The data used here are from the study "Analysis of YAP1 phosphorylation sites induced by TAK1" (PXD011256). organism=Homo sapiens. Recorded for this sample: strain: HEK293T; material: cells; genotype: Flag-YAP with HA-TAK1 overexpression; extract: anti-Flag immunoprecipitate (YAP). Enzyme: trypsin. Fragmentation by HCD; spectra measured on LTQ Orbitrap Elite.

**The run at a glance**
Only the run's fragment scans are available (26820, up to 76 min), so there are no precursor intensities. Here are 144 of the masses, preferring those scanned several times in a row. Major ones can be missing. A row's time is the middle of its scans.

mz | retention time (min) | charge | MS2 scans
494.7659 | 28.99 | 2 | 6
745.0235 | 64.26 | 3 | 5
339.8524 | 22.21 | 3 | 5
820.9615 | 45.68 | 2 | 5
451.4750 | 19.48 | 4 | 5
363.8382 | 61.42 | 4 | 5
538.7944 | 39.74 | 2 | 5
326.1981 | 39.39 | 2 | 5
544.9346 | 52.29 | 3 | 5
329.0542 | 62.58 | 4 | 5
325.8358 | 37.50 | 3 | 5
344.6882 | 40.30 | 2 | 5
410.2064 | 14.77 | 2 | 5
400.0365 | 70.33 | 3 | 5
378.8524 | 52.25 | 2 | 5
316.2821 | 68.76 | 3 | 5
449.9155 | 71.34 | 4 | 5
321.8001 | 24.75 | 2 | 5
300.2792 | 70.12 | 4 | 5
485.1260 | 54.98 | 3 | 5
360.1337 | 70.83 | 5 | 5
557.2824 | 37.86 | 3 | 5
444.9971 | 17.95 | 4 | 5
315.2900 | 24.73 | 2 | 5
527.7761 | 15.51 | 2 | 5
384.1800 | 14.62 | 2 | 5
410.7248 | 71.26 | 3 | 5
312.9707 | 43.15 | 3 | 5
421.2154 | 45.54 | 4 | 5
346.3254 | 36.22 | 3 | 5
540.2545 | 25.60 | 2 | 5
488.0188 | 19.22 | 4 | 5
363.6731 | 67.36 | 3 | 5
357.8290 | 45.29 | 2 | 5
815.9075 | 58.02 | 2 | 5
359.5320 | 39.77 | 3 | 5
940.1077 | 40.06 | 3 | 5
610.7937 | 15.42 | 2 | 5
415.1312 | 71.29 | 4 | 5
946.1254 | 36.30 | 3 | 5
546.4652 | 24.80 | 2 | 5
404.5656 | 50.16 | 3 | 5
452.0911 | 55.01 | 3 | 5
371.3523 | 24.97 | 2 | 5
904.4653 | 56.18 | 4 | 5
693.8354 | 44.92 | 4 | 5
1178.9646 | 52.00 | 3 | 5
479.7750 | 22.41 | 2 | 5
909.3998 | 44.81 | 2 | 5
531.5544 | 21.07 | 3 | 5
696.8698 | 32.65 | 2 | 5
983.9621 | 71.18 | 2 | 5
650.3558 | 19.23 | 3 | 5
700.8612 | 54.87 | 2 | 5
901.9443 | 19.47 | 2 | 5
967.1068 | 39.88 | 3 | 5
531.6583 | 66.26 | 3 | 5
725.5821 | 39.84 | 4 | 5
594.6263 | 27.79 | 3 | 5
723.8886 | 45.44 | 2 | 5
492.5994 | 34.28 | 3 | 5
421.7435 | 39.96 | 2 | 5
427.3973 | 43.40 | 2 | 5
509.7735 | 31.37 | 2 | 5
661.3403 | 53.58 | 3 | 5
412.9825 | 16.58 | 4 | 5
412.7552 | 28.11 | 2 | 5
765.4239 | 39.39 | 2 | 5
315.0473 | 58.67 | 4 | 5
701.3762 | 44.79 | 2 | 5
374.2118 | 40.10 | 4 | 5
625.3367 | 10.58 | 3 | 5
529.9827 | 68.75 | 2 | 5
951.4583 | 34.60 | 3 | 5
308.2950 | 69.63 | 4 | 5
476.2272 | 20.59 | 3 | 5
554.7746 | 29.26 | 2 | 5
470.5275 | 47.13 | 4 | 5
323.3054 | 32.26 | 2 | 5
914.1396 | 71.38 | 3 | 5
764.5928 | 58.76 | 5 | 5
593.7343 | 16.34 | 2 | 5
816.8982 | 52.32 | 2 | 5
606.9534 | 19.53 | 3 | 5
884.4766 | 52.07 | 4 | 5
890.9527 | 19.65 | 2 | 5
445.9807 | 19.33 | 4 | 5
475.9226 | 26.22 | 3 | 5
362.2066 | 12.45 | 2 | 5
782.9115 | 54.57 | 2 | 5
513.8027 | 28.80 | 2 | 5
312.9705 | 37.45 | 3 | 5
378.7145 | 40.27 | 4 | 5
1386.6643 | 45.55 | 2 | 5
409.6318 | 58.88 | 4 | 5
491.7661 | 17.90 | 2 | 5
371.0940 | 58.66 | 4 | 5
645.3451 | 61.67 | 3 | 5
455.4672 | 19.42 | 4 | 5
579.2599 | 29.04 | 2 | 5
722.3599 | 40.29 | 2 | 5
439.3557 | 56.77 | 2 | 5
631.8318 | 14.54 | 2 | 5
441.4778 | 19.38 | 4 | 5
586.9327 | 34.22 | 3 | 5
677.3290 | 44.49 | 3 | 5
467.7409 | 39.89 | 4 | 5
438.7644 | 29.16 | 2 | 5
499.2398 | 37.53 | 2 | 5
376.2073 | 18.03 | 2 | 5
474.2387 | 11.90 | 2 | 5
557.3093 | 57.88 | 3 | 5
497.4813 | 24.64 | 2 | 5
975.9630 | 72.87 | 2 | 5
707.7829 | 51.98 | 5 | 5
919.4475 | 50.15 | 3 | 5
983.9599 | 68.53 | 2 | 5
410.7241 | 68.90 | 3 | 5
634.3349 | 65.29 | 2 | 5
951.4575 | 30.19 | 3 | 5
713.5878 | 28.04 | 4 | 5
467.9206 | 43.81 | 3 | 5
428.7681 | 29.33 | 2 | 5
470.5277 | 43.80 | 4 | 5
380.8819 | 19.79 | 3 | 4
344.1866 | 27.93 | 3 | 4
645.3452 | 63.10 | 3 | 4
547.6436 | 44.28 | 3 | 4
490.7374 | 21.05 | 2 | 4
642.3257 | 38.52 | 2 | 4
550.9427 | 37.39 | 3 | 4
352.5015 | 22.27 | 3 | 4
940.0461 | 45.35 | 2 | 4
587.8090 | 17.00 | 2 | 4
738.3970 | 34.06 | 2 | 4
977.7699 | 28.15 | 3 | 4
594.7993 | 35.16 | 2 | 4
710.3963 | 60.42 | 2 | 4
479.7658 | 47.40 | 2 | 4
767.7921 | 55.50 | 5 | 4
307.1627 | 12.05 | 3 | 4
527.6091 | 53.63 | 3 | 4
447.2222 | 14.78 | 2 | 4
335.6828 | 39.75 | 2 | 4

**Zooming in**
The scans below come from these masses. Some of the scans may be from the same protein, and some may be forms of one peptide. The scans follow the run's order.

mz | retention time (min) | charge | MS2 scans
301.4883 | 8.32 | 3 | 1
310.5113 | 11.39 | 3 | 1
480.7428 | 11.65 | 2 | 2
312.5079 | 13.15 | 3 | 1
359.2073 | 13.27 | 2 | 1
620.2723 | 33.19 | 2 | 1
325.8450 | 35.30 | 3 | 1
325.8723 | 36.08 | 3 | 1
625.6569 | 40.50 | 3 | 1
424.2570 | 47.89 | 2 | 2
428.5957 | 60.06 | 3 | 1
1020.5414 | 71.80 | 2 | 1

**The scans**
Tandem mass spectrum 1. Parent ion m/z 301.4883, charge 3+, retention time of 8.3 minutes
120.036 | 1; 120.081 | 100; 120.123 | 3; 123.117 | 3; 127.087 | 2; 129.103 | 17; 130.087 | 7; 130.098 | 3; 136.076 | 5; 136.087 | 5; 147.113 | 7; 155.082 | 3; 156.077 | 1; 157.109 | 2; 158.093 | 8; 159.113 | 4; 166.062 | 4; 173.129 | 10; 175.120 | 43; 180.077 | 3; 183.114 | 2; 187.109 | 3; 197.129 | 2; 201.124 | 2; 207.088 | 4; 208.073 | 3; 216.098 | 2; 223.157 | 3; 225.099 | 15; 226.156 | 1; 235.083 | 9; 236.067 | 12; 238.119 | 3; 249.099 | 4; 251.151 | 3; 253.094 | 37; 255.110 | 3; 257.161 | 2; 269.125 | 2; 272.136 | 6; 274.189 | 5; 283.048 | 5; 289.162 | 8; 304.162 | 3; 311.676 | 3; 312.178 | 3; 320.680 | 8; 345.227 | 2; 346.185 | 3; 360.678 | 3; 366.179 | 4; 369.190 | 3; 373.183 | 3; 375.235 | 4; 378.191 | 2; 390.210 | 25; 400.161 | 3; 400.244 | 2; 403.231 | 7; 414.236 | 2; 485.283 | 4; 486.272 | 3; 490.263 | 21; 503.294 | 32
Assignments: 175.120: y1 | 289.162: y2 | 390.210: y3 | 503.294: y4 | 320.680: y5(2+) | 378.191: y6(2+) | 400.161: b3 | 157.109: y1-H2O | 158.093: y1-NH3 | 272.136: y2-NH3 | 373.183: y3-NH3 | 485.283: y4-H2O | 486.272: y4-NH3 | 311.676: y5-H2O(2+) | 369.190: y6-H2O(2+) | 216.098: int TN | 223.157: int HL-CO | 225.099: int DH-CO | 251.151: int HL | 253.094: int DH | 366.179: int DHL | 120.081: imm(F)
Likeliest peptide: FDHLTNR
How sure: very strong
Competing matches: nothing close
Protein: Protein FAM83D (FAM83D, Q9H4H8)

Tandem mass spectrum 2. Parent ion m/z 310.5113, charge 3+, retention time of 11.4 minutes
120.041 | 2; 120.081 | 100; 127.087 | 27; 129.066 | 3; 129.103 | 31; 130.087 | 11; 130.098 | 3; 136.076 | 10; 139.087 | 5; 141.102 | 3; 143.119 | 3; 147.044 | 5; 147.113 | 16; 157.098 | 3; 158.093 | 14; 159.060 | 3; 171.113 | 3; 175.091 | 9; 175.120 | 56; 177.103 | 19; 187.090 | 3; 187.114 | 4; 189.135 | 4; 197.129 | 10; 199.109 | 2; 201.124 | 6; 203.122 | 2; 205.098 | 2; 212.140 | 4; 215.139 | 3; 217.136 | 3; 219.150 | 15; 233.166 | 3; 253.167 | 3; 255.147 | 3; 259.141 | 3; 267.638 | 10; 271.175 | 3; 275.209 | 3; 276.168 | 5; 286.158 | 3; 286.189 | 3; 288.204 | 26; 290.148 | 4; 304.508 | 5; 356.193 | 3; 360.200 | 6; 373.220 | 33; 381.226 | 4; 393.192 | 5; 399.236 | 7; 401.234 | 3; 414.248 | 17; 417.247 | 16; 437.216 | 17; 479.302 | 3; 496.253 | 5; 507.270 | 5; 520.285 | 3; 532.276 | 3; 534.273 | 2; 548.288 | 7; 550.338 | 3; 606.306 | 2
Assignments: 175.120: y1 | 288.204: y2 | 417.247: y3 | 532.276: y4 | 401.234: y6(2+) | 158.093: y1-NH3 | 271.175: y2-NH3 | 399.236: y3-H2O | 381.226: b3-NH3 | 496.253: b4-NH3 | 304.508: precursor-H2O(3+)
Likeliest peptide: QLRDELR
How sure: very strong
Competing matches: nothing close
Protein: Transcriptional repressor p66-beta (GATAD2B, Q8WXI9)

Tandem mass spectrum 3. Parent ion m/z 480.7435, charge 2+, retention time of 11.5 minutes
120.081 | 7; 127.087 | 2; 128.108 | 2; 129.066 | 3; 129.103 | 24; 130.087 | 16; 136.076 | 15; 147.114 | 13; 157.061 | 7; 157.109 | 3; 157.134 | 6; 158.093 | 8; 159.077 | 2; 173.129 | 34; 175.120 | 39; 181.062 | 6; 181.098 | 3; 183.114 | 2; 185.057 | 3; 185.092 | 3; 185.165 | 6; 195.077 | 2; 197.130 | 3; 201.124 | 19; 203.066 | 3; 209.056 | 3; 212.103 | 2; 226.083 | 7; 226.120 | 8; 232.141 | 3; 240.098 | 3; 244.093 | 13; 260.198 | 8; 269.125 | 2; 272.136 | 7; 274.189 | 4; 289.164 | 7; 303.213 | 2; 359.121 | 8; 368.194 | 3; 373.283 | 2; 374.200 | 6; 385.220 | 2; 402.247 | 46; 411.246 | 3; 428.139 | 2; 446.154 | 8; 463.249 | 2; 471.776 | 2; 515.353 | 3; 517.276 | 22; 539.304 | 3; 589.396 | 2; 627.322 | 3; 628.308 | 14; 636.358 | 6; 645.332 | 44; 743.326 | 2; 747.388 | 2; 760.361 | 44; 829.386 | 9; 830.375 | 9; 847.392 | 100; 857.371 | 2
Assignments: 175.120: y1 | 289.164: y2 | 402.247: y3 | 517.276: y4 | 645.332: y5 | 760.361: y6 | 847.392: y7 | 201.124: b2 | 157.109: y1-H2O | 158.093: y1-NH3 | 272.136: y2-NH3 | 385.220: y3-NH3 | 627.322: y5-H2O | 628.308: y5-NH3 | 829.386: y7-H2O | 830.375: y7-NH3 | 183.114: b2-H2O | 173.129: a2 | 185.057: int SD-H2O | 203.066: int SD | 244.093: int DQ | 359.121: int DQD | 446.154: int SDQD
Likeliest peptide: ISDQDLNR
How sure: very strong
Competing matches: nothing close
Protein: Ribonucleases P/MRP protein subunit POP1 (POP1, Q99575)

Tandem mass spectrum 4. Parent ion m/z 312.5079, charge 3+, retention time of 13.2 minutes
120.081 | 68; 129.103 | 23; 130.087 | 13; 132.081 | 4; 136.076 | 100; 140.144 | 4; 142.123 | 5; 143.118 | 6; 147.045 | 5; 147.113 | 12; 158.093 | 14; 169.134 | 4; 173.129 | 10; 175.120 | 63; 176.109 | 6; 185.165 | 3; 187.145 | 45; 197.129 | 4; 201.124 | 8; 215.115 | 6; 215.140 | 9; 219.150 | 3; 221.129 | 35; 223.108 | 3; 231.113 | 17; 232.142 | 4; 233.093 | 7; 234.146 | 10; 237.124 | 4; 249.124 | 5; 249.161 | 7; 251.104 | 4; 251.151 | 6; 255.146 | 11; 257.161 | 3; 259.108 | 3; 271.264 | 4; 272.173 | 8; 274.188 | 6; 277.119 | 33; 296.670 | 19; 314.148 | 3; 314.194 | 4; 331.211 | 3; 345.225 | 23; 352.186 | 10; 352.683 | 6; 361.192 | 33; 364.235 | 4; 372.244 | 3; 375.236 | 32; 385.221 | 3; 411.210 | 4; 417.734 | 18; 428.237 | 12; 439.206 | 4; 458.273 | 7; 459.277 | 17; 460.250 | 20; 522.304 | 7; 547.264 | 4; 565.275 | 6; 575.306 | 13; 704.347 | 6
Assignments: 175.120: y1 | 296.670: y4(2+) | 361.192: y5(2+) | 417.734: y6(2+) | 215.140: b2 | 158.093: y1-NH3 | 314.194: y2-NH3 | 428.237: y3-NH3 | 575.306: y4-NH3 | 704.347: y5-NH3 | 352.186: y5-H2O(2+) | 352.683: y5-NH3(2+) | 197.129: b2-H2O | 187.145: a2 | 547.264: int EFNR | 120.081: imm(F)
Likeliest peptide: TLEFNRR
How sure: strong
Competing matches: nothing close
Protein: Ribonucleases P/MRP protein subunit POP1 (POP1, Q99575)

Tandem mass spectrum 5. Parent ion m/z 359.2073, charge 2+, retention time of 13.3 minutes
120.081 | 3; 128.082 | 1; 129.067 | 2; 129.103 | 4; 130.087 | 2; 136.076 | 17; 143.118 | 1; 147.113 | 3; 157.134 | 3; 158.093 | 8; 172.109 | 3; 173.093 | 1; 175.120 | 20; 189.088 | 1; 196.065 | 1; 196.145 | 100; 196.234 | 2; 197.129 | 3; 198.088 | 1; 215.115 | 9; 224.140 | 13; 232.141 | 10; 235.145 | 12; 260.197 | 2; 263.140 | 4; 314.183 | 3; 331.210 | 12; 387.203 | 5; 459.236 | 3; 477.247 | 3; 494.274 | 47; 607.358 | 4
Assignments: none
Likeliest peptide: unidentified

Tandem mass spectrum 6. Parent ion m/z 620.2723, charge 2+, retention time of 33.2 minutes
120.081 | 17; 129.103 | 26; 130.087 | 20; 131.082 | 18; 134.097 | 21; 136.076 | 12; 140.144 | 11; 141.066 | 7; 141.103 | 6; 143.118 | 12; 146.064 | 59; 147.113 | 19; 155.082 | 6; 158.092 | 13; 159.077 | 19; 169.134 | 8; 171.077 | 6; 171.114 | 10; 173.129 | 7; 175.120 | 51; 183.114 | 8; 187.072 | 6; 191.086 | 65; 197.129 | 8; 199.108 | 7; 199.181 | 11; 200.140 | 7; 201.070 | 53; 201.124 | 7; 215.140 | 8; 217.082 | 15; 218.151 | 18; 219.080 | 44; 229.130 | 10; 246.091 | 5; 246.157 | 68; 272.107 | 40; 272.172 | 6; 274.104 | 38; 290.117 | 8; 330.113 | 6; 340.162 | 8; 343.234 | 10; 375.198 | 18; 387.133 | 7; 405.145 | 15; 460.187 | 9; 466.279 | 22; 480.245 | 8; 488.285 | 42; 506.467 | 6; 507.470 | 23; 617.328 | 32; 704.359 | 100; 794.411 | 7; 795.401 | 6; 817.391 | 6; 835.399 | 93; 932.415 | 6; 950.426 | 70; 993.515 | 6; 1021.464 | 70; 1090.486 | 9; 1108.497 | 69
Assignments: 175.120: y1 | 246.157: y2 | 375.198: y3 | 488.285: y4 | 617.328: y5 | 704.359: y6 | 835.399: y7 | 950.426: y8 | 1021.464: y9 | 1108.497: y10 | 219.080: b2 | 290.117: b3 | 405.145: b4 | 158.092: y1-NH3 | 229.130: y2-NH3 | 817.391: y7-H2O | 932.415: y8-H2O | 1090.486: y10-H2O | 201.070: b2-H2O | 272.107: b3-H2O | 387.133: b4-H2O | 191.086: a2 | 131.082: int SA-CO | 141.066: int SA-H2O | 159.077: int SA | 187.072: int AD | 217.082: int SE | 274.104: int SAD
Likeliest peptide: MSADMSEIEAR
How sure: very strong
Competing matches: nothing close
Protein: Mitogen-activated protein kinase kinase kinase 7 (MAP3K7, O43318)

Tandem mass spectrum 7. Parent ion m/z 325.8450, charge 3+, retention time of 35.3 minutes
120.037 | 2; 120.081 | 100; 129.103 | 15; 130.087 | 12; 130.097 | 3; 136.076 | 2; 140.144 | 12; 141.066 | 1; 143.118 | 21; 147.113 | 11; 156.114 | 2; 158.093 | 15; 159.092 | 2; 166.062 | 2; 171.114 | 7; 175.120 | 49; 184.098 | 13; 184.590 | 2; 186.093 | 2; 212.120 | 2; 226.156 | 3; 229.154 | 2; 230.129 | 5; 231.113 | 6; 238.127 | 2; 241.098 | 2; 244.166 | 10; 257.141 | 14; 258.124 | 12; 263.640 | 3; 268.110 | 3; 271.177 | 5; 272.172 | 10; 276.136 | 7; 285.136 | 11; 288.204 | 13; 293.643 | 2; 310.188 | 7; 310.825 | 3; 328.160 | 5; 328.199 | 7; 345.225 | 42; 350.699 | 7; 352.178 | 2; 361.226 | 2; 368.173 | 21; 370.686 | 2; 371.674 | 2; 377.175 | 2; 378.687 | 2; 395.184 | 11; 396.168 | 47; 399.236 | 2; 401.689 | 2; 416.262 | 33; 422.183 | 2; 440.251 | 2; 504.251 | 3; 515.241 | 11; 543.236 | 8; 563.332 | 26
Assignments: 175.120: y1 | 288.204: y2 | 345.225: y3 | 416.262: y4 | 563.332: y5 | 350.699: y6(2+) | 276.136: b2 | 158.093: y1-NH3 | 271.177: y2-NH3 | 328.199: y3-NH3 | 399.236: y4-NH3 | 258.124: b2-H2O | 395.184: b3-H2O | 396.168: b3-NH3 | 543.236: b4-NH3 | 143.118: int GI-CO | 171.114: int GI | 257.141: int FH-CO | 285.136: int FH | 120.081: imm(F)
Likeliest peptide: QFHFAGIR
How sure: very strong
Competing matches: nothing close
Protein: Protein FAM83D (FAM83D, Q9H4H8)

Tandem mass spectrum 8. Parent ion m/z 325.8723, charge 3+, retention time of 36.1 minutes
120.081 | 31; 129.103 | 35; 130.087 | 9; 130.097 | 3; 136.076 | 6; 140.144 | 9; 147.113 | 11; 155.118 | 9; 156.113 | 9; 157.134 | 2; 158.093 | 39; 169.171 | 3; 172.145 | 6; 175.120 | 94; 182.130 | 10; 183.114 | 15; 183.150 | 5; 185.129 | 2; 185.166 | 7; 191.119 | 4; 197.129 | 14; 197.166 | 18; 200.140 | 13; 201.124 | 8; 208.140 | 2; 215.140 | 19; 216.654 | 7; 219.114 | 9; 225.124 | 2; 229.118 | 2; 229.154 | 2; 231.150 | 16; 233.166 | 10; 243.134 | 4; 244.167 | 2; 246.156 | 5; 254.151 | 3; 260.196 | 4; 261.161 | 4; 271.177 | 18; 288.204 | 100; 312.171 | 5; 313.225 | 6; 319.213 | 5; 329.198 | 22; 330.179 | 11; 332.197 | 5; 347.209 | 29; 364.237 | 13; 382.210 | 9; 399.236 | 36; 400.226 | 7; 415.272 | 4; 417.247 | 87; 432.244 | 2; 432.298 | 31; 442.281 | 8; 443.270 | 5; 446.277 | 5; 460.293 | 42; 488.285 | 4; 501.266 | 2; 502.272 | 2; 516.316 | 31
Assignments: 175.120: y1 | 288.204: y2 | 417.247: y3 | 516.316: y4 | 200.140: b2 | 347.209: b3 | 460.293: b4 | 158.093: y1-NH3 | 271.177: y2-NH3 | 399.236: y3-H2O | 182.130: b2-H2O | 183.114: b2-NH3 | 329.198: b3-H2O | 330.179: b3-NH3 | 442.281: b4-H2O | 443.270: b4-NH3 | 172.145: a2 | 319.213: a3 | 432.298: a4 | 191.119: int AF-CO | 201.124: int VE-CO | 215.140: int EL-CO | 219.114: int AF | 225.124: int EL-H2O | 229.118: int VE | 233.166: int FI-CO | 243.134: int EL | 261.161: int FI | 332.197: int AFI | 120.081: imm(F)
Likeliest peptide: KAFIVELR
How sure: very strong
Competing matches: nothing close
Protein: Mitogen-activated protein kinase kinase kinase 7 (MAP3K7, O43318)

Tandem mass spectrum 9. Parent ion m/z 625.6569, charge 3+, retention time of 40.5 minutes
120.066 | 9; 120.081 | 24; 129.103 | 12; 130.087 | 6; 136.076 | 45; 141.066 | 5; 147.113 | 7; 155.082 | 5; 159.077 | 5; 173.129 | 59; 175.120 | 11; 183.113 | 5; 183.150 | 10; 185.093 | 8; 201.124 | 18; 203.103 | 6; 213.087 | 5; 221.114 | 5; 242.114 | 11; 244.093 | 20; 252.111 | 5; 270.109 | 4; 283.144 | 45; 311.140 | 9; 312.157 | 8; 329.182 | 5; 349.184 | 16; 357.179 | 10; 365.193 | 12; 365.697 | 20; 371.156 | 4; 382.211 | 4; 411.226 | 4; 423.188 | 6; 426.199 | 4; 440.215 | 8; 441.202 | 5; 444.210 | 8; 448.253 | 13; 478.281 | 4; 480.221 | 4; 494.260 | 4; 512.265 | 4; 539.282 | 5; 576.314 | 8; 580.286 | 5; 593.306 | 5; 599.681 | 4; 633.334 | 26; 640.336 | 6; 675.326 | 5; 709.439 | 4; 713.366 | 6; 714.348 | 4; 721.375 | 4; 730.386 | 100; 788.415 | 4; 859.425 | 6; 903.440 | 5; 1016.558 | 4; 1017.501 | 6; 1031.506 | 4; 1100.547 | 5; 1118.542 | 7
Assignments: 175.120: y1 | 349.184: y3 | 448.253: y4 | 576.314: y5 | 633.334: y6 | 730.386: y7 | 365.697: y7(2+) | 859.425: y8 | 1017.501: y10 | 1118.542: y11 | 201.124: b2 | 329.182: b3 | 444.210: b4 | 713.366: y7-NH3 | 1100.547: y11-H2O | 183.113: b2-H2O | 312.157: b3-NH3 | 426.199: b4-H2O | 539.282: b5-H2O | 640.336: b6-H2O | 173.129: a2 | 141.066: int TG-H2O | 155.082: int PG | 159.077: int TG | 244.093: int QD | 357.179: int IQD | 382.211: int PGQV
Likeliest peptide: SIQDLTVTGTEPGQVSSR
How sure: very strong
Competing matches: nothing close
Protein: Mitogen-activated protein kinase kinase kinase 7 (MAP3K7, O43318)

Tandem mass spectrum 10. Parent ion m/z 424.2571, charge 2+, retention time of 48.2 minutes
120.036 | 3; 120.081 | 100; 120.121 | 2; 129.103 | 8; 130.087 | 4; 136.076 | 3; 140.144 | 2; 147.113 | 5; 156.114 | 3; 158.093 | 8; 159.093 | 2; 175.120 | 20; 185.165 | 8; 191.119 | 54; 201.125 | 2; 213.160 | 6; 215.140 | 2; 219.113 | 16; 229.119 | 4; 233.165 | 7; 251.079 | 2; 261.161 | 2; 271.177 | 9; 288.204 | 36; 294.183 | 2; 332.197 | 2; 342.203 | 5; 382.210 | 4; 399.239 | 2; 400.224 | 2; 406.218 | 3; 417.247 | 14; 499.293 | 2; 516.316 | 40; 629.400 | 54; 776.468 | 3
Against scan 8, the neutral mass is about 128.10 Da lighter. The peaks in common include scan 8's y1, y2, y3 and y4. Shifted by that mass: scan 8's b3 to 219.113 (b2 here), b4 to 332.197 (b3 here).
Assignments: 175.120: y1 | 288.204: y2 | 417.247: y3 | 516.316: y4 | 629.400: y5 | 776.468: y6 | 219.113: b2 | 332.197: b3 | 158.093: y1-NH3 | 271.177: y2-NH3 | 399.239: y3-H2O | 400.224: y3-NH3 | 499.293: y4-NH3 | 191.119: a2 | 185.165: int IV-CO | 201.125: int VE-CO | 213.160: int IV | 229.119: int VE | 233.165: int FI-CO | 261.161: int FI | 342.203: int IVE | 120.081: imm(F)
Likeliest peptide: AFIVELR
How sure: very strong
Competing matches: nothing close
Protein: Mitogen-activated protein kinase kinase kinase 7 (MAP3K7, O43318)

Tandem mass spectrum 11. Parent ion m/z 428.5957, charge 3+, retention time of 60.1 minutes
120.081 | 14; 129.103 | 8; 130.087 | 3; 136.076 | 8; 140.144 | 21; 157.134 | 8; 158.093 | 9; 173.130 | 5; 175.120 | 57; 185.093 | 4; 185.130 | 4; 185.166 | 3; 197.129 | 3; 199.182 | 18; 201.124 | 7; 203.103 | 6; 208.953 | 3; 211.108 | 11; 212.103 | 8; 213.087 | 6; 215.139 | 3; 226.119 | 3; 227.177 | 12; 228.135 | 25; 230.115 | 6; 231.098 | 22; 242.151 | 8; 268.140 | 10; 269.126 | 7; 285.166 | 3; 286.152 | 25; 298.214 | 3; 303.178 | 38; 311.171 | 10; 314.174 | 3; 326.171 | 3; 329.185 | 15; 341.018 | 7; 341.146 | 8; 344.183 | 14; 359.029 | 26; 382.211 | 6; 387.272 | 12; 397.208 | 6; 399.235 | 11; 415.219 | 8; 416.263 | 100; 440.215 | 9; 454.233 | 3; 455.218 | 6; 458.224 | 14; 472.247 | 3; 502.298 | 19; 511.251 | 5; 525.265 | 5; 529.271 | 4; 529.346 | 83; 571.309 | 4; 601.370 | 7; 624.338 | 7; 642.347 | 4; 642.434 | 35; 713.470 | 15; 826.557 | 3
Assignments: 175.120: y1 | 303.178: y2 | 416.263: y3 | 529.346: y4 | 642.434: y5 | 713.470: y6 | 826.557: y7 | 228.135: b2 | 329.185: b3 | 458.224: b4 | 571.309: b5 | 642.347: b6 | 158.093: y1-NH3 | 285.166: y2-H2O | 286.152: y2-NH3 | 399.235: y3-NH3 | 211.108: b2-NH3 | 311.171: b3-H2O | 440.215: b4-H2O | 624.338: b6-H2O | 157.134: int IA-CO | 185.130: int IA | 199.182: int LL-CO | 203.103: int TE-CO | 212.103: int QT-H2O | 213.087: int TE-H2O | 227.177: int LL | 230.115: int QT | 231.098: int TE | 242.151: int LQ | 298.214: int IAL | 314.174: int EIA | 326.171: int TEI-H2O | 344.183: int TEI | 415.219: int TEIA
Likeliest peptide: VQTEIALLLQR
How sure: very strong
Competing matches: nothing close
Protein: Mitogen-activated protein kinase kinase kinase 7 (MAP3K7, O43318)

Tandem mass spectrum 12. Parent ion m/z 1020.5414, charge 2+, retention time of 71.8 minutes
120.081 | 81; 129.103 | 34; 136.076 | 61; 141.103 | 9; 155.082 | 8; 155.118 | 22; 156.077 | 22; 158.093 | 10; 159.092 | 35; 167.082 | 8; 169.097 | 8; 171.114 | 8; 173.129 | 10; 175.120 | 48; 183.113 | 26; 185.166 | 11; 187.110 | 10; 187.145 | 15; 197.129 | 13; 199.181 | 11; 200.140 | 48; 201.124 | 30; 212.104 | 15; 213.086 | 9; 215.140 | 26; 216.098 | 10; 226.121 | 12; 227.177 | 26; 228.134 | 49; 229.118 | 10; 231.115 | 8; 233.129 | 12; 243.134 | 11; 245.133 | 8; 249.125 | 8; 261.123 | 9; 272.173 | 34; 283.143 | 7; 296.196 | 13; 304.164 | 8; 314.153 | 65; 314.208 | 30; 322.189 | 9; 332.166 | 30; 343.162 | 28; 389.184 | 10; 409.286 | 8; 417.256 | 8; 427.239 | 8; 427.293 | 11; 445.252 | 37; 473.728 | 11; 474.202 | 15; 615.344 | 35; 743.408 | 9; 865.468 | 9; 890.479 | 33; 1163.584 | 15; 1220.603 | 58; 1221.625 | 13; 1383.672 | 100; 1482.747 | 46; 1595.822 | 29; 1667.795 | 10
Assignments: 175.120: y1 | 304.164: y2 | 615.344: y5 | 743.408: y6 | 890.479: y7 | 1163.584: y9 | 1220.603: y10 | 1383.672: y11 | 1482.747: y12 | 1595.822: y13 | 332.166: b3 | 445.252: b4 | 158.093: y1-NH3 | 314.153: b3-H2O | 427.239: b4-H2O | 417.256: a4 | 173.129: int SL-CO | 183.113: int SL-H2O | 187.145: int TI-CO | 197.129: int TI-H2O | 199.181: int LL-CO | 201.124: int SL | 215.140: int TI | 226.121: int QP | 227.177: int LL | 243.134: int IE | 296.196: int SLL-H2O | 314.208: int SLL | 427.293: int SLLL | 120.081: imm(F) | 136.076: imm(Y) | 159.092: imm(W)
Likeliest peptide: MSLLLVYGSWFQPTIER
How sure: very strong
Competing matches: nothing close
Protein: WD repeat-containing protein 43 (WDR43, Q15061)

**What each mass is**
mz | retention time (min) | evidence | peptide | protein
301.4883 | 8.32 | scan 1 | FDHLTNR | FAM83D
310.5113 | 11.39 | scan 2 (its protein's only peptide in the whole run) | QLRDELR | GATAD2B (rests on one peptide)
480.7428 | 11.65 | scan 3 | ISDQDLNR | POP1
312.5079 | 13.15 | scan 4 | TLEFNRR | POP1
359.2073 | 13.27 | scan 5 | unknown | -
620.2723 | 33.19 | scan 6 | MSADMSEIEAR | MAP3K7
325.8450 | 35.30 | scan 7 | QFHFAGIR | FAM83D
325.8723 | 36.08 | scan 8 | KAFIVELR | MAP3K7
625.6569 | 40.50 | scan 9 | SIQDLTVTGTEPGQVSSR | MAP3K7
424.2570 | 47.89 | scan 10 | AFIVELR | MAP3K7
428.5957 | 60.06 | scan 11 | VQTEIALLLQR | MAP3K7
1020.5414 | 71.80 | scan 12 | MSLLLVYGSWFQPTIER | WDR43

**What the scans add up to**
- Scans 1 and 7: 2 peptides of Protein FAM83D (FAM83D, Q9H4H8). These scans cover residues 311-317 and 532-539 of its 585 residues.
- Scans 3 and 4: 2 peptides of Ribonucleases P/MRP protein subunit POP1 (POP1, Q99575). These scans cover residues 189-195 and 567-574 of its 1024 residues.
- Scans 6, 8, 9, 10 and 11: 5 peptides of Mitogen-activated protein kinase kinase kinase 7 (MAP3K7, O43318). These scans cover residues 72-79, 388-398, 439-456 and 536-546 of its 606 residues.